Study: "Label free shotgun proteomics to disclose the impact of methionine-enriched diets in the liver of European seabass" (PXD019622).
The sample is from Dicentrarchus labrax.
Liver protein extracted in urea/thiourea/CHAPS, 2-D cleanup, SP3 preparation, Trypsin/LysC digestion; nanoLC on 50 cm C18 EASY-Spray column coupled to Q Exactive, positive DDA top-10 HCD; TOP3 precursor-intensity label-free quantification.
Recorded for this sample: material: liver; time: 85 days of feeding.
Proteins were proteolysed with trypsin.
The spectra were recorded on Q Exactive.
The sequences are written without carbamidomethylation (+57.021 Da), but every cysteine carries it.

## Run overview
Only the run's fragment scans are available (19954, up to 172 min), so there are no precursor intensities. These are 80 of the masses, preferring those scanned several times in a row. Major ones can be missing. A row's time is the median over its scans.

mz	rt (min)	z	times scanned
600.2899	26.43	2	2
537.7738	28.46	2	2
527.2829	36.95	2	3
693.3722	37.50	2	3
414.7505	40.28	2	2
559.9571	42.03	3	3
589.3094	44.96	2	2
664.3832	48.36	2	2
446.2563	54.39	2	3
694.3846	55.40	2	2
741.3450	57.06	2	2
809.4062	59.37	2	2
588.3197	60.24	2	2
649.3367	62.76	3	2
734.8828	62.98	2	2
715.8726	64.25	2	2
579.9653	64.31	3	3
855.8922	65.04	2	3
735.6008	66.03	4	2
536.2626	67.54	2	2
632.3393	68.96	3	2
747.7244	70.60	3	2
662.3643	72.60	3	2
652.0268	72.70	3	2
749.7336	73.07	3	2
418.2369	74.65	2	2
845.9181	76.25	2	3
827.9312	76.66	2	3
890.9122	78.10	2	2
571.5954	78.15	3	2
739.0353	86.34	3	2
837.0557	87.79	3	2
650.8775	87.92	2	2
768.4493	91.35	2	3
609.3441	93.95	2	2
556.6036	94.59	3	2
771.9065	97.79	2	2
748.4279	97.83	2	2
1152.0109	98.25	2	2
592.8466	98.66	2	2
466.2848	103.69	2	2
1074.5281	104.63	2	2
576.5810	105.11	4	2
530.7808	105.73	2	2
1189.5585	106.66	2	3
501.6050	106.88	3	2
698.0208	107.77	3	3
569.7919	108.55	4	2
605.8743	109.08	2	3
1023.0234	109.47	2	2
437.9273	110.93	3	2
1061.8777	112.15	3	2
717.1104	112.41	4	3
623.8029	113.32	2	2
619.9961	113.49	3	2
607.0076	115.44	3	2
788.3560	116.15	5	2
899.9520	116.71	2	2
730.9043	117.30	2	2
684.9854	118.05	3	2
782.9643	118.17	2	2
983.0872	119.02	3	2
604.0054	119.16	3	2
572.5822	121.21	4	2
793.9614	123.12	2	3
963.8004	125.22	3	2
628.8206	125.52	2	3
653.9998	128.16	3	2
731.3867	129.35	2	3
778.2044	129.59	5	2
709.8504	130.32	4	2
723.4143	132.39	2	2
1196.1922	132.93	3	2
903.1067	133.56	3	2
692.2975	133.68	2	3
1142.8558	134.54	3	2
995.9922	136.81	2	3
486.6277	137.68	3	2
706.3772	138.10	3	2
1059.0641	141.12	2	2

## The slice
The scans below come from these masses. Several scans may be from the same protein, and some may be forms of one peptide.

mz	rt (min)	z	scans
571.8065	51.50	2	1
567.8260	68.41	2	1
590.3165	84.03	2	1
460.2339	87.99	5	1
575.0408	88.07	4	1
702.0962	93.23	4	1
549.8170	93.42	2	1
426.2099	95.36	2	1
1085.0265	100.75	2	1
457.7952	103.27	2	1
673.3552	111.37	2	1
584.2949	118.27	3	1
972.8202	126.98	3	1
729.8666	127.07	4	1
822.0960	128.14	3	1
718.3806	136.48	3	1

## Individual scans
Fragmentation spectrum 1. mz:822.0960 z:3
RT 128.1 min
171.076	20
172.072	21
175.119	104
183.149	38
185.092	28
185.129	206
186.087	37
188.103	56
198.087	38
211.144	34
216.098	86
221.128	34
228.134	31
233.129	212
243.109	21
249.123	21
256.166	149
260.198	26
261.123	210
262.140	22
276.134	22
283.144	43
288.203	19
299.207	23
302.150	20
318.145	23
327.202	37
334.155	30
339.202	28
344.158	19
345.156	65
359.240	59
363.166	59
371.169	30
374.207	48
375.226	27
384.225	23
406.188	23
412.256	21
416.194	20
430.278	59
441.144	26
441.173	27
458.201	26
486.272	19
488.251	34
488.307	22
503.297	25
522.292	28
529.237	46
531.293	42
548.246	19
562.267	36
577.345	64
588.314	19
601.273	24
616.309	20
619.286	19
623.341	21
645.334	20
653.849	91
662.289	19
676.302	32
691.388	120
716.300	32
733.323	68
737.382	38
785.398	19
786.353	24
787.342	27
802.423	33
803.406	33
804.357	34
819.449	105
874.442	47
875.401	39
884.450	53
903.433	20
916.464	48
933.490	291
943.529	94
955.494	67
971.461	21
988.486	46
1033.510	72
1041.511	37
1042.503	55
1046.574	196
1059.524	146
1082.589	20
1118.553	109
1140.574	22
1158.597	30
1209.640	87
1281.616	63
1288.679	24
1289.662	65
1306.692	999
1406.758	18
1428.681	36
Leading candidate: ALAAGFGTNANAVPYLNQNFAALR
Certainty: confident, 99%
Lower-ranked matches: nothing close
Protein: Calpain 2, (m/II) large subunit b (capn2b, A0A8P4K4G3)
Peak assignments:
1306.692: y11
933.490: y8
233.129: internal PY-CO
261.123: internal PY
185.129: b2
1046.574: y9
256.166: b3
1059.524: b12
691.388: y6
819.449: y7
175.119: y1
653.849: y11²⁺
1209.640: y10
216.098: internal TN
1289.662: y11-NH3
577.345: y5
363.166: internal GFGT
430.278: y4
359.240: y3
188.103: internal TN-CO
1042.503: b12-NH3
374.207: internal PYL
916.464: y8-NH3
874.442: b10
988.486: b11
531.293: b6
198.087: internal TN-H2O
1041.511: b12-H2O
186.087: internal NA
327.202: b4
488.251: internal PYLN
802.423: y7-NH3
803.406: b9
228.134: internal LN
371.169: internal NANA
1158.597: b13
503.297: a6
299.207: a4
384.225: b5
1140.574: y22²⁺
276.134: internal AGF
243.109: internal NQ
971.461: b11-NH3
616.309: internal PYLNQ
645.334: y11-NH3²⁺
785.398: b9-H2O
344.158: internal GTNA
288.203: y2
588.314: b7

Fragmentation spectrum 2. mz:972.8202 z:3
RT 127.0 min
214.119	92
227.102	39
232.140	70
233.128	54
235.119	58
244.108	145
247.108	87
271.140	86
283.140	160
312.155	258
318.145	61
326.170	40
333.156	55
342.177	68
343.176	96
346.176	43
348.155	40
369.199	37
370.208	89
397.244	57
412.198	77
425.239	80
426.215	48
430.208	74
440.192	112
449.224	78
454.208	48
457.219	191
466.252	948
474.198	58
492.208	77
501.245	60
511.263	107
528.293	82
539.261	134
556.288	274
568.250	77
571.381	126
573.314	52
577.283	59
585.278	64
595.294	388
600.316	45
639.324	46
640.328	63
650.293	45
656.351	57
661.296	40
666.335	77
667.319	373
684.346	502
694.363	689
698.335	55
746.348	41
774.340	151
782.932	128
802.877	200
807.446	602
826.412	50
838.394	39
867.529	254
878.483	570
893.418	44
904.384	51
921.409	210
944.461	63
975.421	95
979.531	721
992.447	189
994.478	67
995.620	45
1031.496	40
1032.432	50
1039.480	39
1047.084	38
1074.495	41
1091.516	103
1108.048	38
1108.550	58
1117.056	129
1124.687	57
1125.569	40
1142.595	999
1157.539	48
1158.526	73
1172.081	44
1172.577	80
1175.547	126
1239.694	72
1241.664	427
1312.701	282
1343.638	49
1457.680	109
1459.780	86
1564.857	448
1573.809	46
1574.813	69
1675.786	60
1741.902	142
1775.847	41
Leading candidate: WGVNVQPYSGSPANFAVYTAIVEPHGR
Certainty: confident, 99%
Lower-ranked matches: nothing close
Protein: Serine hydroxymethyltransferase (A0A8P4GJ62)
Peak assignments:
1142.595: y10
466.252: y4
979.531: y9
694.363: y6
807.446: y7
878.483: y8
684.346: b6
1241.664: y11
595.294: y5
667.319: b6-NH3
1312.701: y12
556.288: b5
457.219: b4
283.140: internal PAN
244.108: b2
1741.902: y16
539.261: b5-NH3
1117.056: y21²⁺
1175.547: b11
440.192: b4-NH3
1457.680: b14
343.176: b3
214.119: internal VN
370.208: internal GVNV
271.140: internal GVN
1459.780: y13
528.293: a5
1172.577: y22-NH3²⁺
449.224: y4-NH3
492.208: internal PYSGS
666.335: b6-H2O
430.208: internal PANF
1158.526: b11-NH3
232.140: y2
1574.813: y14 iso1
342.177: internal NVQ
944.461: b8
1675.786: b16
501.245: internal PANFA
577.283: y5-H2O
1108.550: y21-NH3²⁺
235.119: internal PH
656.351: a6
333.156: internal ANF
1343.638: b13
1157.539: b11-H2O
1573.809: y14
600.316: internal PANFAV
1172.081: y22-H2O²⁺
1031.496: b9
1125.569: y10-NH3
348.155: internal PYS
326.170: internal VEP
227.102: internal EP
1108.048: y21-H2O²⁺
369.199: y3

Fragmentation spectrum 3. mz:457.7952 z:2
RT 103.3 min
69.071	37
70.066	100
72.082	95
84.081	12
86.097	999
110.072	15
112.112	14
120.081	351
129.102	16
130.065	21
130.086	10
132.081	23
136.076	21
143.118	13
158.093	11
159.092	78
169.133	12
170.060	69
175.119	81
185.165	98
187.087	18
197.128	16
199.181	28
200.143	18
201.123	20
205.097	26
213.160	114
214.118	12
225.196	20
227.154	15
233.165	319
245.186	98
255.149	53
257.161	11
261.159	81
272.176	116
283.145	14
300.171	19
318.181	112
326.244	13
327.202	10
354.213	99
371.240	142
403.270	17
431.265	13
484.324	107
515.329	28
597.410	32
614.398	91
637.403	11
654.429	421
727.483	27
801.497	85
Leading candidate: IFGLLPVR
Certainty: confident, 99%
Lower-ranked matches: nothing close
Protein: a variant or close relative of Alpha-2-macroglobulin (LOC127362165, A0A8P4G730)
Peak assignments:
86.097: immonium L/I
654.429: y6
120.081: immonium F
233.165: a2
371.240: y3
318.181: b3
484.324: y4
70.066: immonium P
354.213: y3-NH3
72.082: immonium V
801.497: y7
175.119: y1
261.159: b2
597.410: y5
205.097: internal FG
300.171: b3-H2O
403.270: a4
197.128: internal PV
431.265: b4
169.133: internal PV-CO
158.093: y1-NH3
637.403: y6-NH3
257.161: y2-NH3

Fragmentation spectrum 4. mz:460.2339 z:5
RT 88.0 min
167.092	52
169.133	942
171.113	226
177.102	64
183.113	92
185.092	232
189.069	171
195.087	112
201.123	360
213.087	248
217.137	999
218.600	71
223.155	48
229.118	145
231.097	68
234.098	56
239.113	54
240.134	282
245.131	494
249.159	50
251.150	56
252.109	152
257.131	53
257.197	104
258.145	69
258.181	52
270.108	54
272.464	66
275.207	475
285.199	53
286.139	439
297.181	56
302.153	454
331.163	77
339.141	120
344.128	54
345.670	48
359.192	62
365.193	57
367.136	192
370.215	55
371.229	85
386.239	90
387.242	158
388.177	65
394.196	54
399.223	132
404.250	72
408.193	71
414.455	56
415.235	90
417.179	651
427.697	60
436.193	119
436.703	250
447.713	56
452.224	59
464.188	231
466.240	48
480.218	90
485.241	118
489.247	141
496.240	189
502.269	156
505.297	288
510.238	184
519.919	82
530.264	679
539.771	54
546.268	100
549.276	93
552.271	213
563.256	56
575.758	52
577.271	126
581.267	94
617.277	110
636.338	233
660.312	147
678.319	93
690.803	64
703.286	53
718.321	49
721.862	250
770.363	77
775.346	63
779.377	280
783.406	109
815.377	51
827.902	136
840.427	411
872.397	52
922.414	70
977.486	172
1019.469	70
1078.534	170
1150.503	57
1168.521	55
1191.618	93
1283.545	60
Leading candidate: IMGLDLPDGGHLTHGFMTEKK
Certainty: confident, 99%
Lower-ranked matches: nothing close
Protein: Serine hydroxymethyltransferase (A0A8P4GJ62)
Peak assignments:
217.137: a2
530.264: b5
417.179: internal MGLD
245.131: b2
275.207: y2
302.153: b3
286.139: internal GLD
840.427: y7
505.297: y4
779.377: y14²⁺
721.862: y13²⁺
636.338: y5
464.188: internal PDGGH
552.271: y15³⁺
367.136: internal DGGH
977.486: y8
1078.534: y9
387.242: a4
502.269: a5
252.109: internal GGH
489.247: y8²⁺
827.902: y15²⁺
399.223: internal GLDL
577.271: internal PDGGHL
783.406: y6
257.197: y2-H2O
1191.618: y10
386.239: y3-H2O
415.235: b4
519.919: y14³⁺
770.363: y14-H2O²⁺
404.250: y3
359.192: internal TEK
365.193: internal GGHL
270.108: internal PDG
539.771: y9²⁺
258.181: y2-NH3

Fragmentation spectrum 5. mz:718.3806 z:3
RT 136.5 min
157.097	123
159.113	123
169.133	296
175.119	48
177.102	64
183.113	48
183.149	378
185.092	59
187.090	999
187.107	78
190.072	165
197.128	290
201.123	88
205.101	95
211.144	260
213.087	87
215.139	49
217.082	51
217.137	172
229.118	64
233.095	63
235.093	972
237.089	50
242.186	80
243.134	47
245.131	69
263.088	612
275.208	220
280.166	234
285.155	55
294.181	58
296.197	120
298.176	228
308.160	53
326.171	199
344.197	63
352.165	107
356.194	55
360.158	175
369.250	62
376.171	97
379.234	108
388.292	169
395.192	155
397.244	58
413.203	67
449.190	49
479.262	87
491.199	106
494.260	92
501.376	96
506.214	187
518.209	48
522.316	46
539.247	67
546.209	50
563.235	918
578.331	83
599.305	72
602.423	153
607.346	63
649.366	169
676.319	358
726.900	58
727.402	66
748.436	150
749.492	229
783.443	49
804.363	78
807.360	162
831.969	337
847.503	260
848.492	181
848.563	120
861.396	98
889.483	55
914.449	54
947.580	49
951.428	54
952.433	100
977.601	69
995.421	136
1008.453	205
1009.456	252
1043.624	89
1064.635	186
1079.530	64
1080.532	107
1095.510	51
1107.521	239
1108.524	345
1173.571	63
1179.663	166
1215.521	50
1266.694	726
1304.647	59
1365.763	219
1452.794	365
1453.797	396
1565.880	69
Leading candidate: MMLDPLSVSDSEVFTIIKK
Certainty: confident, 99%
Lower-ranked matches: nothing close
Protein: Serine hydroxymethyltransferase (A0A8P4GJ62)
Peak assignments:
235.093: a2
1266.694: y11
263.088: b2
1453.797: y13 iso1
1452.794: y13
831.969: y15²⁺
280.166: internal PLS-H2O
749.492: y6
298.176: internal PLS
275.208: y2
1365.763: y12
326.171: internal LDP
1064.635: y9
360.158: internal MLD
388.292: y3
1179.663: y10
602.423: y5
848.563: y7
491.199: b4
376.171: b3
501.376: y4
599.305: internal PLSVSD
1565.880: y14
977.601: y8
413.203: internal DPLS
727.402: y13²⁺ iso1
726.900: y13²⁺
397.244: internal PLSV
889.483: y16²⁺
783.443: y14²⁺

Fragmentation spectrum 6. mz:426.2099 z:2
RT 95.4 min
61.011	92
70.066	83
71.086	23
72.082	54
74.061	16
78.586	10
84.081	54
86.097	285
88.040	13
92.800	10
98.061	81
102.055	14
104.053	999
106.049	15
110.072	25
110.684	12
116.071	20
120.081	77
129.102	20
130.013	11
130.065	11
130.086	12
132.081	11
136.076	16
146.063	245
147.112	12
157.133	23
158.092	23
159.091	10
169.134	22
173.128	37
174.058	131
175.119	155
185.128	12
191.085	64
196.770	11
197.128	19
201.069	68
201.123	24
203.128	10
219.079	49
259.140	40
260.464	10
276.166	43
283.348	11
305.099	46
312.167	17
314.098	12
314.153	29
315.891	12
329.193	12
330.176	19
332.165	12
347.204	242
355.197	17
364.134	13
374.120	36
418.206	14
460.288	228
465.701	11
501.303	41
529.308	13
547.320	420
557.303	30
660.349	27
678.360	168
Leading candidate: (+42.01)-MMSLATR
Certainty: confident, 99%
Lower-ranked matches: nothing close
Protein: Cytochrome b-c1 complex subunit Rieske, mitochondrial (uqcrfs1, A0A8C4HR65)
Peak assignments:
104.053: immonium M
547.320: y5
86.097: immonium L/I
146.063: a1
347.204: y3
460.288: y4
678.360: y6
175.119: y1
174.058: b1
201.069: internal MS-H2O
191.085: internal MS-CO
219.079: internal MS
305.099: b2
276.166: y2
259.140: y2-NH3
173.128: internal SL-CO
374.120: b3-H2O
314.153: internal MSL-H2O
660.349: y6-H2O
201.123: internal SL
158.092: y1-NH3
157.133: internal LA-CO
330.176: y3-NH3
74.061: immonium T
529.308: y5-H2O
364.134: a3
329.193: y3-H2O
185.128: internal LA
332.165: internal MSL

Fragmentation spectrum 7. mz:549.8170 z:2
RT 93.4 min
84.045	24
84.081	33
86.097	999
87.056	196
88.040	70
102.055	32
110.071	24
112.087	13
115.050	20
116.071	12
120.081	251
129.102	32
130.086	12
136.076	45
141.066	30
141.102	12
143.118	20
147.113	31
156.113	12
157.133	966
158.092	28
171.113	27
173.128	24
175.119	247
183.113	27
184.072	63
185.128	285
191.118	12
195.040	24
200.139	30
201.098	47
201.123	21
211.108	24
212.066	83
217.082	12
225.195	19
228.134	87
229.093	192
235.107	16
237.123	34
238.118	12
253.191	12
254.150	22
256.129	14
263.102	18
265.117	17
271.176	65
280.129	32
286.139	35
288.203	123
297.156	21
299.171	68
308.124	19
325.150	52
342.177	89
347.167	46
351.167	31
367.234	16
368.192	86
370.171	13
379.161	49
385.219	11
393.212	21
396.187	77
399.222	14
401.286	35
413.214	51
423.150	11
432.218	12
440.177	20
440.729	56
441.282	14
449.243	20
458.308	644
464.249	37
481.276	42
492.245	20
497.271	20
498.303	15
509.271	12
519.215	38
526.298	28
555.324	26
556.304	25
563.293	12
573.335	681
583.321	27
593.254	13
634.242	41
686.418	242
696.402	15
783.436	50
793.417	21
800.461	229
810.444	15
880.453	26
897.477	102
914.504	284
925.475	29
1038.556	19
Leading candidate: ALNNLDGLLR
Certainty: confident, 99%
Lower-ranked matches: nothing close
Protein: Alpha-2-macroglobulin (LOC127362165, A0A8P4G730)
Peak assignments:
86.097: immonium L/I
157.133: a2
573.335: y5
458.308: y4
185.128: b2
914.504: y8
175.119: y1
686.418: y6
800.461: y7
87.056: immonium N
229.093: internal NN
288.203: y2
897.477: y8-NH3
342.177: internal LNN
228.134: internal LN
396.187: b4-NH3
88.040: immonium D
299.171: b3
271.176: a3
413.214: b4
783.436: y7-NH3
201.098: internal NN-CO
286.139: internal LDG
401.286: y3
200.139: internal LN-CO
526.298: b5
158.092: y1-NH3
171.113: internal GL
555.324: y5-H2O
556.304: y5-NH3
793.417: b8-H2O
449.243: y8-NH3²⁺
143.118: internal GL-CO
498.303: a5
441.282: y4-NH3
399.222: internal LDGL
112.087: immonium R-NH3
509.271: b5-NH3
385.219: a4

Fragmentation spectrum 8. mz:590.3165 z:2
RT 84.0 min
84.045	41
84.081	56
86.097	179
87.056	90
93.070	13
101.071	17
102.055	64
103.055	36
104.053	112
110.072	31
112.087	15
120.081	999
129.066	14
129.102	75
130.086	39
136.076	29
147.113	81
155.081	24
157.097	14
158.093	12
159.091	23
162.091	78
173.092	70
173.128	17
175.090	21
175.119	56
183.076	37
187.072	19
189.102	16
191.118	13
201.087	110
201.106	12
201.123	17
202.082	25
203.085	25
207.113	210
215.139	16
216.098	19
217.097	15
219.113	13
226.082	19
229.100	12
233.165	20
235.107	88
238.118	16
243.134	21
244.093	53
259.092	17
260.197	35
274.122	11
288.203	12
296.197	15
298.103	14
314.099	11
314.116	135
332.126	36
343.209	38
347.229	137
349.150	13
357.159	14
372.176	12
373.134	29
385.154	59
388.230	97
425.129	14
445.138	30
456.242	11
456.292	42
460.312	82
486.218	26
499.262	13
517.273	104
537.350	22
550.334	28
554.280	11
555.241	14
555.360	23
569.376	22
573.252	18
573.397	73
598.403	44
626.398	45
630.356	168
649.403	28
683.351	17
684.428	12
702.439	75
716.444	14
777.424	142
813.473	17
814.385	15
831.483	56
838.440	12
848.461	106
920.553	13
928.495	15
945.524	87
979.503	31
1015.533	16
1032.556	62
Leading candidate: FSNEELLSLK
Certainty: confident, 99%
Lower-ranked matches: nothing close
Protein: Low density lipoprotein receptor-related protein associated protein 1 (A0A8C4ERB4)
Peak assignments:
120.081: immonium F
207.113: a2
86.097: immonium L/I
347.229: y3
87.056: immonium N
235.107: b2
945.524: y8
460.312: y4
147.113: y1
702.439: y6
129.102: y1-H2O
573.397: y5
102.055: immonium E
1032.556: y9
831.483: y7
84.081: immonium K-NH3
244.093: internal NE
84.045: immonium E-H2O
130.086: y1-NH3
343.209: y6-NH3²⁺
332.126: b3-NH3
260.197: y2
373.134: internal NEE
486.218: internal NEEL
202.082: internal SN
243.134: internal EL
226.082: internal NE-H2O
216.098: internal NE-CO
259.092: internal EE
813.473: y7-H2O
201.123: internal LS
173.128: internal LS-CO
1015.533: y9-NH3
215.139: internal EL-CO
928.495: y8-NH3
217.097: b2-H2O
349.150: b3
372.176: internal EEL
684.428: y6-H2O
Looks chimeric with: EAMAFLEGGVR (2+), giving y1 175.119, b2 201.087, y4 388.230, y5 517.273, y6 630.356, y7 777.424, y8 848.461, y9 979.503

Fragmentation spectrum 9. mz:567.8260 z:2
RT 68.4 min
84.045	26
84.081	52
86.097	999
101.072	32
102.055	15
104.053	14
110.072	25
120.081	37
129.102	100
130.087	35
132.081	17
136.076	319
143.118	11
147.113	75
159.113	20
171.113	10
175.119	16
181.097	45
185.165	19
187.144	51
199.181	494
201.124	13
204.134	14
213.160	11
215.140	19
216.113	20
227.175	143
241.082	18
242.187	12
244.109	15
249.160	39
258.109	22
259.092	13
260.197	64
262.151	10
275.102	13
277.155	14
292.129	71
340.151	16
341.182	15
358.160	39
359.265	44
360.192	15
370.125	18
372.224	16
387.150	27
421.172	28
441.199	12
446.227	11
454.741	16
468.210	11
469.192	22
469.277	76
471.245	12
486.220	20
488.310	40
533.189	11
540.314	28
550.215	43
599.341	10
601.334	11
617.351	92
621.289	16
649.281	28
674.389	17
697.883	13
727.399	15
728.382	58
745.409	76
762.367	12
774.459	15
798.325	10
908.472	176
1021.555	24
Leading candidate: LLYQEEVLK
Certainty: confident, 99%
Lower-ranked matches: nothing close
Protein: Alpha-2-macroglobulin (LOC127362165, A0A8P4G730)
Peak assignments:
86.097: immonium L/I
199.181: a2
136.076: immonium Y
908.472: y7
227.175: b2
129.102: y1-H2O
617.351: y5
745.409: y6
147.113: y1
292.129: internal YQ
260.197: y2
728.382: y6-NH3
84.081: immonium K-NH3
359.265: y3
550.215: internal YQEE
488.310: y4
358.160: internal EEV
249.160: internal LY-CO
130.087: y1-NH3
101.072: immonium Q
421.172: internal YQE
387.150: internal QEE
84.045: immonium E-H2O
1021.555: y8
258.109: internal QE
486.220: internal QEEV
185.165: internal VL-CO
241.082: internal EE-H2O
372.224: b3-H2O
340.151: internal EEV-H2O
454.741: y7²⁺
102.055: immonium E
727.399: y6-H2O
277.155: internal LY
259.092: internal EE
471.245: internal EEVL
242.187: y2-H2O
213.160: internal VL
446.227: y7-NH3²⁺
599.341: y5-H2O

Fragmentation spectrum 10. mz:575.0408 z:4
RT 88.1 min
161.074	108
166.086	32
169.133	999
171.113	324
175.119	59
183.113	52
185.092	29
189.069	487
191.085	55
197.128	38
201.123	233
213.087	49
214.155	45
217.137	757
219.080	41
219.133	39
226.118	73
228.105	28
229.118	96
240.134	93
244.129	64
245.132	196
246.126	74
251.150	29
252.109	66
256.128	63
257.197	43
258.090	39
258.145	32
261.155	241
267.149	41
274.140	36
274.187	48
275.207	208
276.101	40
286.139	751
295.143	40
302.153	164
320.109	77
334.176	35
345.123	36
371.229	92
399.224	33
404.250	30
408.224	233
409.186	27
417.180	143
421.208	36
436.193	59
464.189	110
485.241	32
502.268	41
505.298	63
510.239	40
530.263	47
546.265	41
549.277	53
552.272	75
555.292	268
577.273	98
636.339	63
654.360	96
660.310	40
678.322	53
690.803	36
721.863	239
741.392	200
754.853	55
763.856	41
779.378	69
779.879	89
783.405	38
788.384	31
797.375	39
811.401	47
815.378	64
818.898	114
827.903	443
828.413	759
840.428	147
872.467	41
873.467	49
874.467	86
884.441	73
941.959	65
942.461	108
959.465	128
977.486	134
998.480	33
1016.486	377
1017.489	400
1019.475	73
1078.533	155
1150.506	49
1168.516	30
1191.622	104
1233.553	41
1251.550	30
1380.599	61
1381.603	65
Same neutral mass as scan 4, at another charge and at about the same time. The peaks in common include that scan's y7, y8, y9, y10, y13²⁺, y14²⁺, y15²⁺ and y15³⁺.
Leading candidate: IMGLDLPDGGHLTHGFMTEKK
Certainty: confident, 99%
Lower-ranked matches: nothing close
Protein: Serine hydroxymethyltransferase (A0A8P4GJ62)
Peak assignments:
217.137: a2
286.139: internal GLD
827.903: y15²⁺
721.863: y13²⁺
275.207: y2
245.132: b2
302.153: b3
1078.533: y9
840.428: y7
417.180: internal MGLD
977.486: y8
818.898: y15-H2O²⁺
464.189: internal PDGGH
942.461: y17²⁺ iso1
1191.622: y10
577.273: internal PDGGHL
779.879: y14²⁺ iso1
552.272: y15³⁺
884.441: y16²⁺
779.378: y14²⁺
252.109: internal GGH
941.959: y17²⁺
636.339: y5
505.298: y4
530.263: b5
257.197: y2-H2O
502.268: a5
783.405: y6
399.224: internal GLDL
404.250: y3

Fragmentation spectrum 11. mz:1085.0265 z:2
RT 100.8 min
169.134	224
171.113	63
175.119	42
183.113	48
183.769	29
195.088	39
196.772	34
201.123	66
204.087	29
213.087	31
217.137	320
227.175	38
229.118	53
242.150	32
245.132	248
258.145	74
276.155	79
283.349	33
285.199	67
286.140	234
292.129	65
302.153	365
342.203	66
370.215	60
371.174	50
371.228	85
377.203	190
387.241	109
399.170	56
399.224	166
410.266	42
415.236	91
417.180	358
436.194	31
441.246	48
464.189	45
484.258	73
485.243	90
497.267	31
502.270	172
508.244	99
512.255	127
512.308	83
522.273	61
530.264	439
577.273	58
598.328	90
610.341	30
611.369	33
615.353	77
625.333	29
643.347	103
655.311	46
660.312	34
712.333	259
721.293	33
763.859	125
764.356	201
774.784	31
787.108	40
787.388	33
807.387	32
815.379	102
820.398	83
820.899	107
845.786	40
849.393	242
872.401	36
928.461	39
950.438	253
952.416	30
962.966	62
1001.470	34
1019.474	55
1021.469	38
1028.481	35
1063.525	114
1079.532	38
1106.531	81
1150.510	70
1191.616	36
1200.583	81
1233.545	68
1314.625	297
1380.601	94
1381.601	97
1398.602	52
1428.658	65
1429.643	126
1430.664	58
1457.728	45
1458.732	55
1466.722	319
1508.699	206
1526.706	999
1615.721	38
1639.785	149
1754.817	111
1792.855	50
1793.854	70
Compared with scan 4, the neutral mass is about 128.09 Da lighter. The peaks in common include scan 4's b2, b3, b4 and b5. Shifted by that mass: scan 4's y3 to 276.155 (y2 here), y4 to 377.203 (y3 here), y5 to 508.244 (y4 here), y6 to 655.311 (y5 here), y7 to 712.333 (y6 here).
Leading candidate: IMGLDLPDGGHLTHGFMTEK
Certainty: confident, 99%
Lower-ranked matches: nothing close
Protein: Serine hydroxymethyltransferase (A0A8P4GJ62)
Peak assignments:
1526.706: y14
530.264: b5
302.153: b3
417.180: internal MGLD
217.137: a2
1314.625: y12
712.333: y6
950.438: y8
245.132: b2
849.393: y7
286.140: internal GLD
1508.699: y14-H2O
764.356: y14²⁺ iso1
377.203: y3
502.270: a5
399.224: internal GLDL
1639.785: y15
512.255: b5-H2O
1429.643: y13
763.859: y14²⁺
1063.525: y9
1754.817: y16
387.241: a4
820.899: y15²⁺ iso1
643.347: b6
508.244: y4
415.236: b4
820.398: y15²⁺
1106.531: b11
1200.583: y10
276.155: y2
615.353: a6
258.145: y2-H2O
1793.854: b17 iso1
201.123: internal LD-CO
342.203: internal LDL
171.113: internal GL
962.966: y18²⁺
577.273: internal PDGGHL
1458.732: b14 iso1
1019.474: y19-H2O²⁺
229.118: internal LD
1792.855: b17
655.311: y5
464.189: internal PDGGH
1457.728: b14
195.088: internal GH
1028.481: y19²⁺
213.087: internal PD
625.333: b6-H2O

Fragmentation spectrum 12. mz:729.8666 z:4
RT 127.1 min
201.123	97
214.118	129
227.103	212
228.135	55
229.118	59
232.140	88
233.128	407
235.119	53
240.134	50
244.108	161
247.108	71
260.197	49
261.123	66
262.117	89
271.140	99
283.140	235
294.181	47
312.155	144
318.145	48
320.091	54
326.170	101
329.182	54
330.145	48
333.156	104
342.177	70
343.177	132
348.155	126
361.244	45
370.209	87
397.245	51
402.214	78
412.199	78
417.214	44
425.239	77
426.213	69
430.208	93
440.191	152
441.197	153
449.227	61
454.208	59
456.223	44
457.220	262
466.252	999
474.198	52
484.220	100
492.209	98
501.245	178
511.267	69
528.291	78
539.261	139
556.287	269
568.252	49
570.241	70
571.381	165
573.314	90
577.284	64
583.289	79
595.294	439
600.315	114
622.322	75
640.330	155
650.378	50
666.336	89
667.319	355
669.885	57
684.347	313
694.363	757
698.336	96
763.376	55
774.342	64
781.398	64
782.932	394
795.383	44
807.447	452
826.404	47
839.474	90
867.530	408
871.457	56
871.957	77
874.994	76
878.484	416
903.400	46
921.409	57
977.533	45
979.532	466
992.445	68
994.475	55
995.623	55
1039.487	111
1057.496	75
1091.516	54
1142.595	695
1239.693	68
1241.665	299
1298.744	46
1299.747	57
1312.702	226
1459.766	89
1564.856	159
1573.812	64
The same neutral mass as scan 2, at another charge and at about the same time. Recurring here: that scan's y7, y8, y9, y10, y11, y12, y13 and y14.
Leading candidate: WGVNVQPYSGSPANFAVYTAIVEPHGR
Certainty: confident, 99%
Lower-ranked matches: nothing close
Protein: Serine hydroxymethyltransferase (A0A8P4GJ62)
Peak assignments:
466.252: y4
694.363: y6
1142.595: y10
979.532: y9
807.447: y7
595.294: y5
878.484: y8
233.128: internal PY-CO
667.319: b6-NH3
684.347: b6
1241.665: y11
556.287: b5
457.220: b4
283.140: internal PAN
1312.702: y12
227.103: internal EP
501.245: internal PANFA
244.108: b2
440.191: b4-NH3
539.261: b5-NH3
343.177: b3
214.118: internal VN
348.155: internal PYS
600.315: internal PANFAV
333.156: internal ANF
326.170: internal VEP
271.140: internal GVN
492.209: internal PYSGS
201.123: internal VE-CO
430.208: internal PANF
262.117: internal NF
1459.766: y13
666.336: b6-H2O
232.140: y2
370.209: internal GVNV
528.291: a5
871.957: y16²⁺ iso1
342.177: internal NVQ
261.123: internal PY
577.284: y5-H2O
781.398: b7
1573.812: y14
449.227: y4-NH3
229.118: internal VE
871.457: y16²⁺
228.135: internal VQ
235.119: internal PH
330.145: internal PYS-H2O

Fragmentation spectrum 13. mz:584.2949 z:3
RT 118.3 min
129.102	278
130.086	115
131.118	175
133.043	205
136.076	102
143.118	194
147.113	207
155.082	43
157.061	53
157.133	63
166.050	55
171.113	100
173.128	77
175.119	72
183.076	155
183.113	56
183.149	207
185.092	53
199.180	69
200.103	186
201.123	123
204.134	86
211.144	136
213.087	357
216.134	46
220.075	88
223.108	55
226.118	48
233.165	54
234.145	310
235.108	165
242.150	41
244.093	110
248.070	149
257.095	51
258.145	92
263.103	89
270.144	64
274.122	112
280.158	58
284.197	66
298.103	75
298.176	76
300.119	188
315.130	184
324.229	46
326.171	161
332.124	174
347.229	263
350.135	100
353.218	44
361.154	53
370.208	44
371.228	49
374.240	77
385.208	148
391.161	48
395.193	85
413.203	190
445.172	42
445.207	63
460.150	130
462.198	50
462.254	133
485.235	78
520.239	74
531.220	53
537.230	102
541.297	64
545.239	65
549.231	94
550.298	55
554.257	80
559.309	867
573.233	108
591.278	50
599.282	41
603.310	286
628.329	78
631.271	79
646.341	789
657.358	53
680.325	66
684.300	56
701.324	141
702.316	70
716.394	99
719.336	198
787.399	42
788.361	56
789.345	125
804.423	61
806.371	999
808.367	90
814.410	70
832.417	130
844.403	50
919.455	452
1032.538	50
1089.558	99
Leading candidate: AQDFSLGILCSPDISK
Certainty: confident, 99%
Lower-ranked matches: nothing close
Protein: Retinol dehydrogenase 1 (rdh1, A0A8C4IL34)
Peak assignments:
806.371: y7
559.309: y5
646.341: y6
919.455: y8
213.087: internal PD
234.145: y2
129.102: y1-H2O
347.229: y3
147.113: y1
133.043: immonium C(cam)
719.336: b7
143.118: internal LG-CO
413.203: internal SPDI
300.119: internal SPD
200.103: b2
315.130: b3
332.124: internal DFS-H2O
235.108: internal FS
326.171: internal PDI
183.076: b2-NH3
248.070: internal CS
701.324: b7-H2O
462.254: y4
460.150: internal CSPD
832.417: b8
789.345: y7-NH3
201.123: internal SL
130.086: y1-NH3
274.122: internal LC
244.093: internal QD
171.113: internal LG
350.135: internal DFS
1089.558: y10
549.231: b5
258.145: internal SLG
263.103: internal DF
220.075: internal CS-CO
628.329: y6-H2O
173.128: internal SL-CO
298.103: b3-NH3
702.316: b7-NH3
814.410: b8-H2O
284.197: internal LGI
541.297: y5-H2O
804.423: a8
280.158: y5²⁺
183.113: internal SL-H2O
788.361: y7-H2O
185.092: internal SP
361.154: internal LCS
531.220: b5-H2O
462.198: b4
1032.538: y9
371.228: internal SLGI
391.161: internal QDF
216.134: y2-H2O
445.172: b4-NH3

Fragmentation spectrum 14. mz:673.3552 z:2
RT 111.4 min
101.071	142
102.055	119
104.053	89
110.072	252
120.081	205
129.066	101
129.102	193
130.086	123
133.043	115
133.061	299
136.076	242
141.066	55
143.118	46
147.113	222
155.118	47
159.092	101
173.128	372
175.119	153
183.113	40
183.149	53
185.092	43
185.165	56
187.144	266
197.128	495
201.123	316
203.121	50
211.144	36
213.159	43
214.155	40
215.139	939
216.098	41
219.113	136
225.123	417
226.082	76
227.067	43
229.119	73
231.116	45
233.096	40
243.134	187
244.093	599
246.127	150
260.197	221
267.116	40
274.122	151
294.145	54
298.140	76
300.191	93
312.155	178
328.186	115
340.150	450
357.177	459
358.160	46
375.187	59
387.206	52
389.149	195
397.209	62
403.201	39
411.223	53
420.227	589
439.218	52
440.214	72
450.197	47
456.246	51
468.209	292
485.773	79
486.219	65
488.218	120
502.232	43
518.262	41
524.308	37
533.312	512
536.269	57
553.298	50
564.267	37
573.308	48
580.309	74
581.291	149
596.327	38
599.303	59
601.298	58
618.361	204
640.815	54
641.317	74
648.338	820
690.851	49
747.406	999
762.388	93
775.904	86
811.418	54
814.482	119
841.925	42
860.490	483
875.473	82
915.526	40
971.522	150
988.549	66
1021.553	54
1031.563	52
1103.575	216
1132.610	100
Leading candidate: ELDQLVDICLK
Certainty: confident, 99%
Lower-ranked matches: nothing close
Protein: N-acetylgalactosamine kinase (galk2, A0A8C4EIR2)
Peak assignments:
747.406: y6
215.139: a2
648.338: y5
244.093: internal DQ
420.227: y3
533.312: y4
860.490: y7
357.177: internal LDQ
340.150: b3-H2O
225.123: b2-H2O
201.123: internal LD-CO
468.209: b4-H2O
147.113: y1
260.197: y2
1103.575: y9
389.149: internal DIC
129.102: y1-H2O
243.134: b2
274.122: internal IC
971.522: y8-NH3
246.127: internal IC-CO
581.291: b5-H2O
101.071: immonium Q
130.086: y1-NH3
488.218: internal VDIC
102.055: a1
133.043: immonium C(cam)
328.186: internal LVD
485.773: y8-H2O²⁺
229.119: internal LD
988.549: y8
486.219: b4
599.303: b5
185.165: internal LV-CO
387.206: internal ICL
456.246: internal DQLV
358.160: b3
213.159: internal LV
502.232: internal DICL
216.098: internal DQ-CO
403.201: y3-NH3

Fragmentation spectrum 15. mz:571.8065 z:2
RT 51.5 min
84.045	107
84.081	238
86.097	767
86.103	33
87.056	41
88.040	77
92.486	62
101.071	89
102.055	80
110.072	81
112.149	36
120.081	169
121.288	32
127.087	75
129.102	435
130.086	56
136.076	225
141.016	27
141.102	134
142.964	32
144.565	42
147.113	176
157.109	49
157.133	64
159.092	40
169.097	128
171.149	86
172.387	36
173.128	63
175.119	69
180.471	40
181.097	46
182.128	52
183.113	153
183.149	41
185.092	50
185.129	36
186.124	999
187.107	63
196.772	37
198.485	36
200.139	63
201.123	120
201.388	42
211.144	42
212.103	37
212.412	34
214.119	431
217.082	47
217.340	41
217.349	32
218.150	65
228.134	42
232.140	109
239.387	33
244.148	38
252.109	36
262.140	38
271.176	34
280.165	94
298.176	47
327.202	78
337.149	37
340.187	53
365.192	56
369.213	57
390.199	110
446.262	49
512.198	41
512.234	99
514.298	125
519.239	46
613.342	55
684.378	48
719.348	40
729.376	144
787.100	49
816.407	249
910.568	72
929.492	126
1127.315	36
Leading candidate: NVISPLEGDAK
Certainty: confident, 99%
Lower-ranked matches: nothing close
Protein: Low density lipoprotein receptor-related protein associated protein 1 (A0A8C4ERB4)
Peak assignments:
186.124: a2
86.097: immonium L/I
129.102: y1-H2O
214.119: b2
816.407: y8
84.081: immonium K-NH3
147.113: y1
729.376: y7
929.492: y9
201.123: y2-NH3
390.199: y4
84.045: immonium E-H2O
512.234: internal PLEGD
280.165: internal ISP-H2O
102.055: immonium E
327.202: b3
88.040: immonium D
218.150: y2
200.139: y2-H2O
130.086: y1-NH3
365.192: y7²⁺
340.187: internal PLE
185.092: internal SP
298.176: internal ISP
519.239: y5
211.144: internal PL
183.149: internal PL-CO
87.056: a1

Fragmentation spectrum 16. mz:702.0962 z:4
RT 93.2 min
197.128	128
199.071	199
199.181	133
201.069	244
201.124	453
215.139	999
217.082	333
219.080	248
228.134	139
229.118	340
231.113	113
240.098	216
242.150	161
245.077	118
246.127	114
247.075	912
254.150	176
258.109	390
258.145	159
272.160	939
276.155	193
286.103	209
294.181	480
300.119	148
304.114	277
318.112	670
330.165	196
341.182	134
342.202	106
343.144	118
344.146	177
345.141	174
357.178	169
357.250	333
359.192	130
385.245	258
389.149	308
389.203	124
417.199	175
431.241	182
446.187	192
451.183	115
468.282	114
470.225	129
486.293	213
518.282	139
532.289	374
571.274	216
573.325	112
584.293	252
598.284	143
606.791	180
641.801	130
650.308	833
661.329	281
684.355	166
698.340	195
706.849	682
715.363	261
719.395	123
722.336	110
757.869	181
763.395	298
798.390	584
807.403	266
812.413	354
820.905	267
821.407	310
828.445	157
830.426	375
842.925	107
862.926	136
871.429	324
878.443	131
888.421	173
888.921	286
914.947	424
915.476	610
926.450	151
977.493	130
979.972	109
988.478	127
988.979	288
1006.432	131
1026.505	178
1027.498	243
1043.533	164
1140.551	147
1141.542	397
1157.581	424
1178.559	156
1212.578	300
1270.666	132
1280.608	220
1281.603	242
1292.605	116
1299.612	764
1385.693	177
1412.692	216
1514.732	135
Leading candidate: TLGITSEQFSTDLLSANTQHETHFK
Certainty: confident, 99%
Lower-ranked matches: nothing close
Protein: N-acetylgalactosamine kinase (galk2, A0A8C4EIR2)
Peak assignments:
215.139: b2
272.160: b3
650.308: y11²⁺
1299.612: y11
706.849: y12²⁺
798.390: y6
294.181: y2
201.124: internal LS
914.947: y16²⁺
1141.542: y9
258.109: internal EQ
830.426: b8
532.289: y4
812.413: b8-H2O
229.118: internal DL
217.082: internal SE
357.250: a4
871.429: y15²⁺
821.407: y14²⁺ iso1
1212.578: y10
763.395: y13²⁺
988.979: y17²⁺ iso1
661.329: y5
304.114: internal STD
820.905: y14²⁺
385.245: b4
1027.498: y8
1281.603: y11-H2O
1280.608: b12
1412.692: y12
571.274: y9²⁺
240.098: internal EQ-H2O
486.293: b5
286.103: internal STD-H2O
199.071: internal SE-H2O
330.165: internal TDL
698.340: y12-NH3²⁺
446.187: internal TSEQ
431.241: y3
606.791: y10²⁺
254.150: b3-H2O
417.199: internal STDL
345.141: internal SEQ
684.355: b7-H2O
926.450: y7
598.284: y10-NH3²⁺
641.801: y11-NH3²⁺
977.493: b9
359.192: internal GITS
197.128: b2-H2O
988.478: y17²⁺
451.183: internal FSTD
468.282: b5-H2O
573.325: b6
979.972: y17-NH3²⁺
342.202: internal DLL

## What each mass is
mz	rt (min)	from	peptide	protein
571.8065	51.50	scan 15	NVISPLEGDAK	Low density lipoprotein receptor-related protein associated protein 1 (A0A8C4ERB4)
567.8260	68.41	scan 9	LLYQEEVLK	Alpha-2-macroglobulin (A0A8P4G730)
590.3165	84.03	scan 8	FSNEELLSLK	Low density lipoprotein receptor-related protein associated protein 1 (A0A8C4ERB4)
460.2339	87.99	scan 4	IMGLDLPDGGHLTHGFMTEKK	Serine hydroxymethyltransferase (A0A8P4GJ62)
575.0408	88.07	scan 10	IMGLDLPDGGHLTHGFMTEKK	Serine hydroxymethyltransferase (A0A8P4GJ62)
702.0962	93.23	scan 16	TLGITSEQFSTDLLSANTQHETHFK	galk2
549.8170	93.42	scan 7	ALNNLDGLLR	Alpha-2-macroglobulin (A0A8P4G730)
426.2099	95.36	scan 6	(+42.01)-MMSLATR	uqcrfs1
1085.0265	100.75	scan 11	IMGLDLPDGGHLTHGFMTEK	Serine hydroxymethyltransferase (A0A8P4GJ62)
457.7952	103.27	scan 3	IFGLLPVR	a variant or close relative of Alpha-2-macroglobulin (A0A8P4G730)
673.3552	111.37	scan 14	ELDQLVDICLK	galk2
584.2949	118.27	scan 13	AQDFSLGILCSPDISK	rdh1
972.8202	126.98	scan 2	WGVNVQPYSGSPANFAVYTAIVEPHGR	Serine hydroxymethyltransferase (A0A8P4GJ62)
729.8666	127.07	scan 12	WGVNVQPYSGSPANFAVYTAIVEPHGR	Serine hydroxymethyltransferase (A0A8P4GJ62)
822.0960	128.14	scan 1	ALAAGFGTNANAVPYLNQNFAALR	capn2b
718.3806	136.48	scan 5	MMLDPLSVSDSEVFTIIKK	Serine hydroxymethyltransferase (A0A8P4GJ62)

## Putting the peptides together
- Scans 2, 4, 5, 10, 11 and 12: 4 peptides of Serine hydroxymethyltransferase (A0A8P4GJ62). These scans cover residues 23-41 and 113-160 of its 485 residues.
- Scans 3, 7 and 9: 3 peptides of Alpha-2-macroglobulin (LOC127362165, A0A8P4G730) or of its close relatives.
- Scans 8 and 15: 2 peptides of Low density lipoprotein receptor-related protein associated protein 1 (A0A8C4ERB4). These scans cover residues 174-183 and 212-222 of its 368 residues.
- Scans 14 and 16: 2 peptides of N-acetylgalactosamine kinase (galk2, A0A8C4EIR2). These scans cover residues 303-327 and 381-391 of its 458 residues.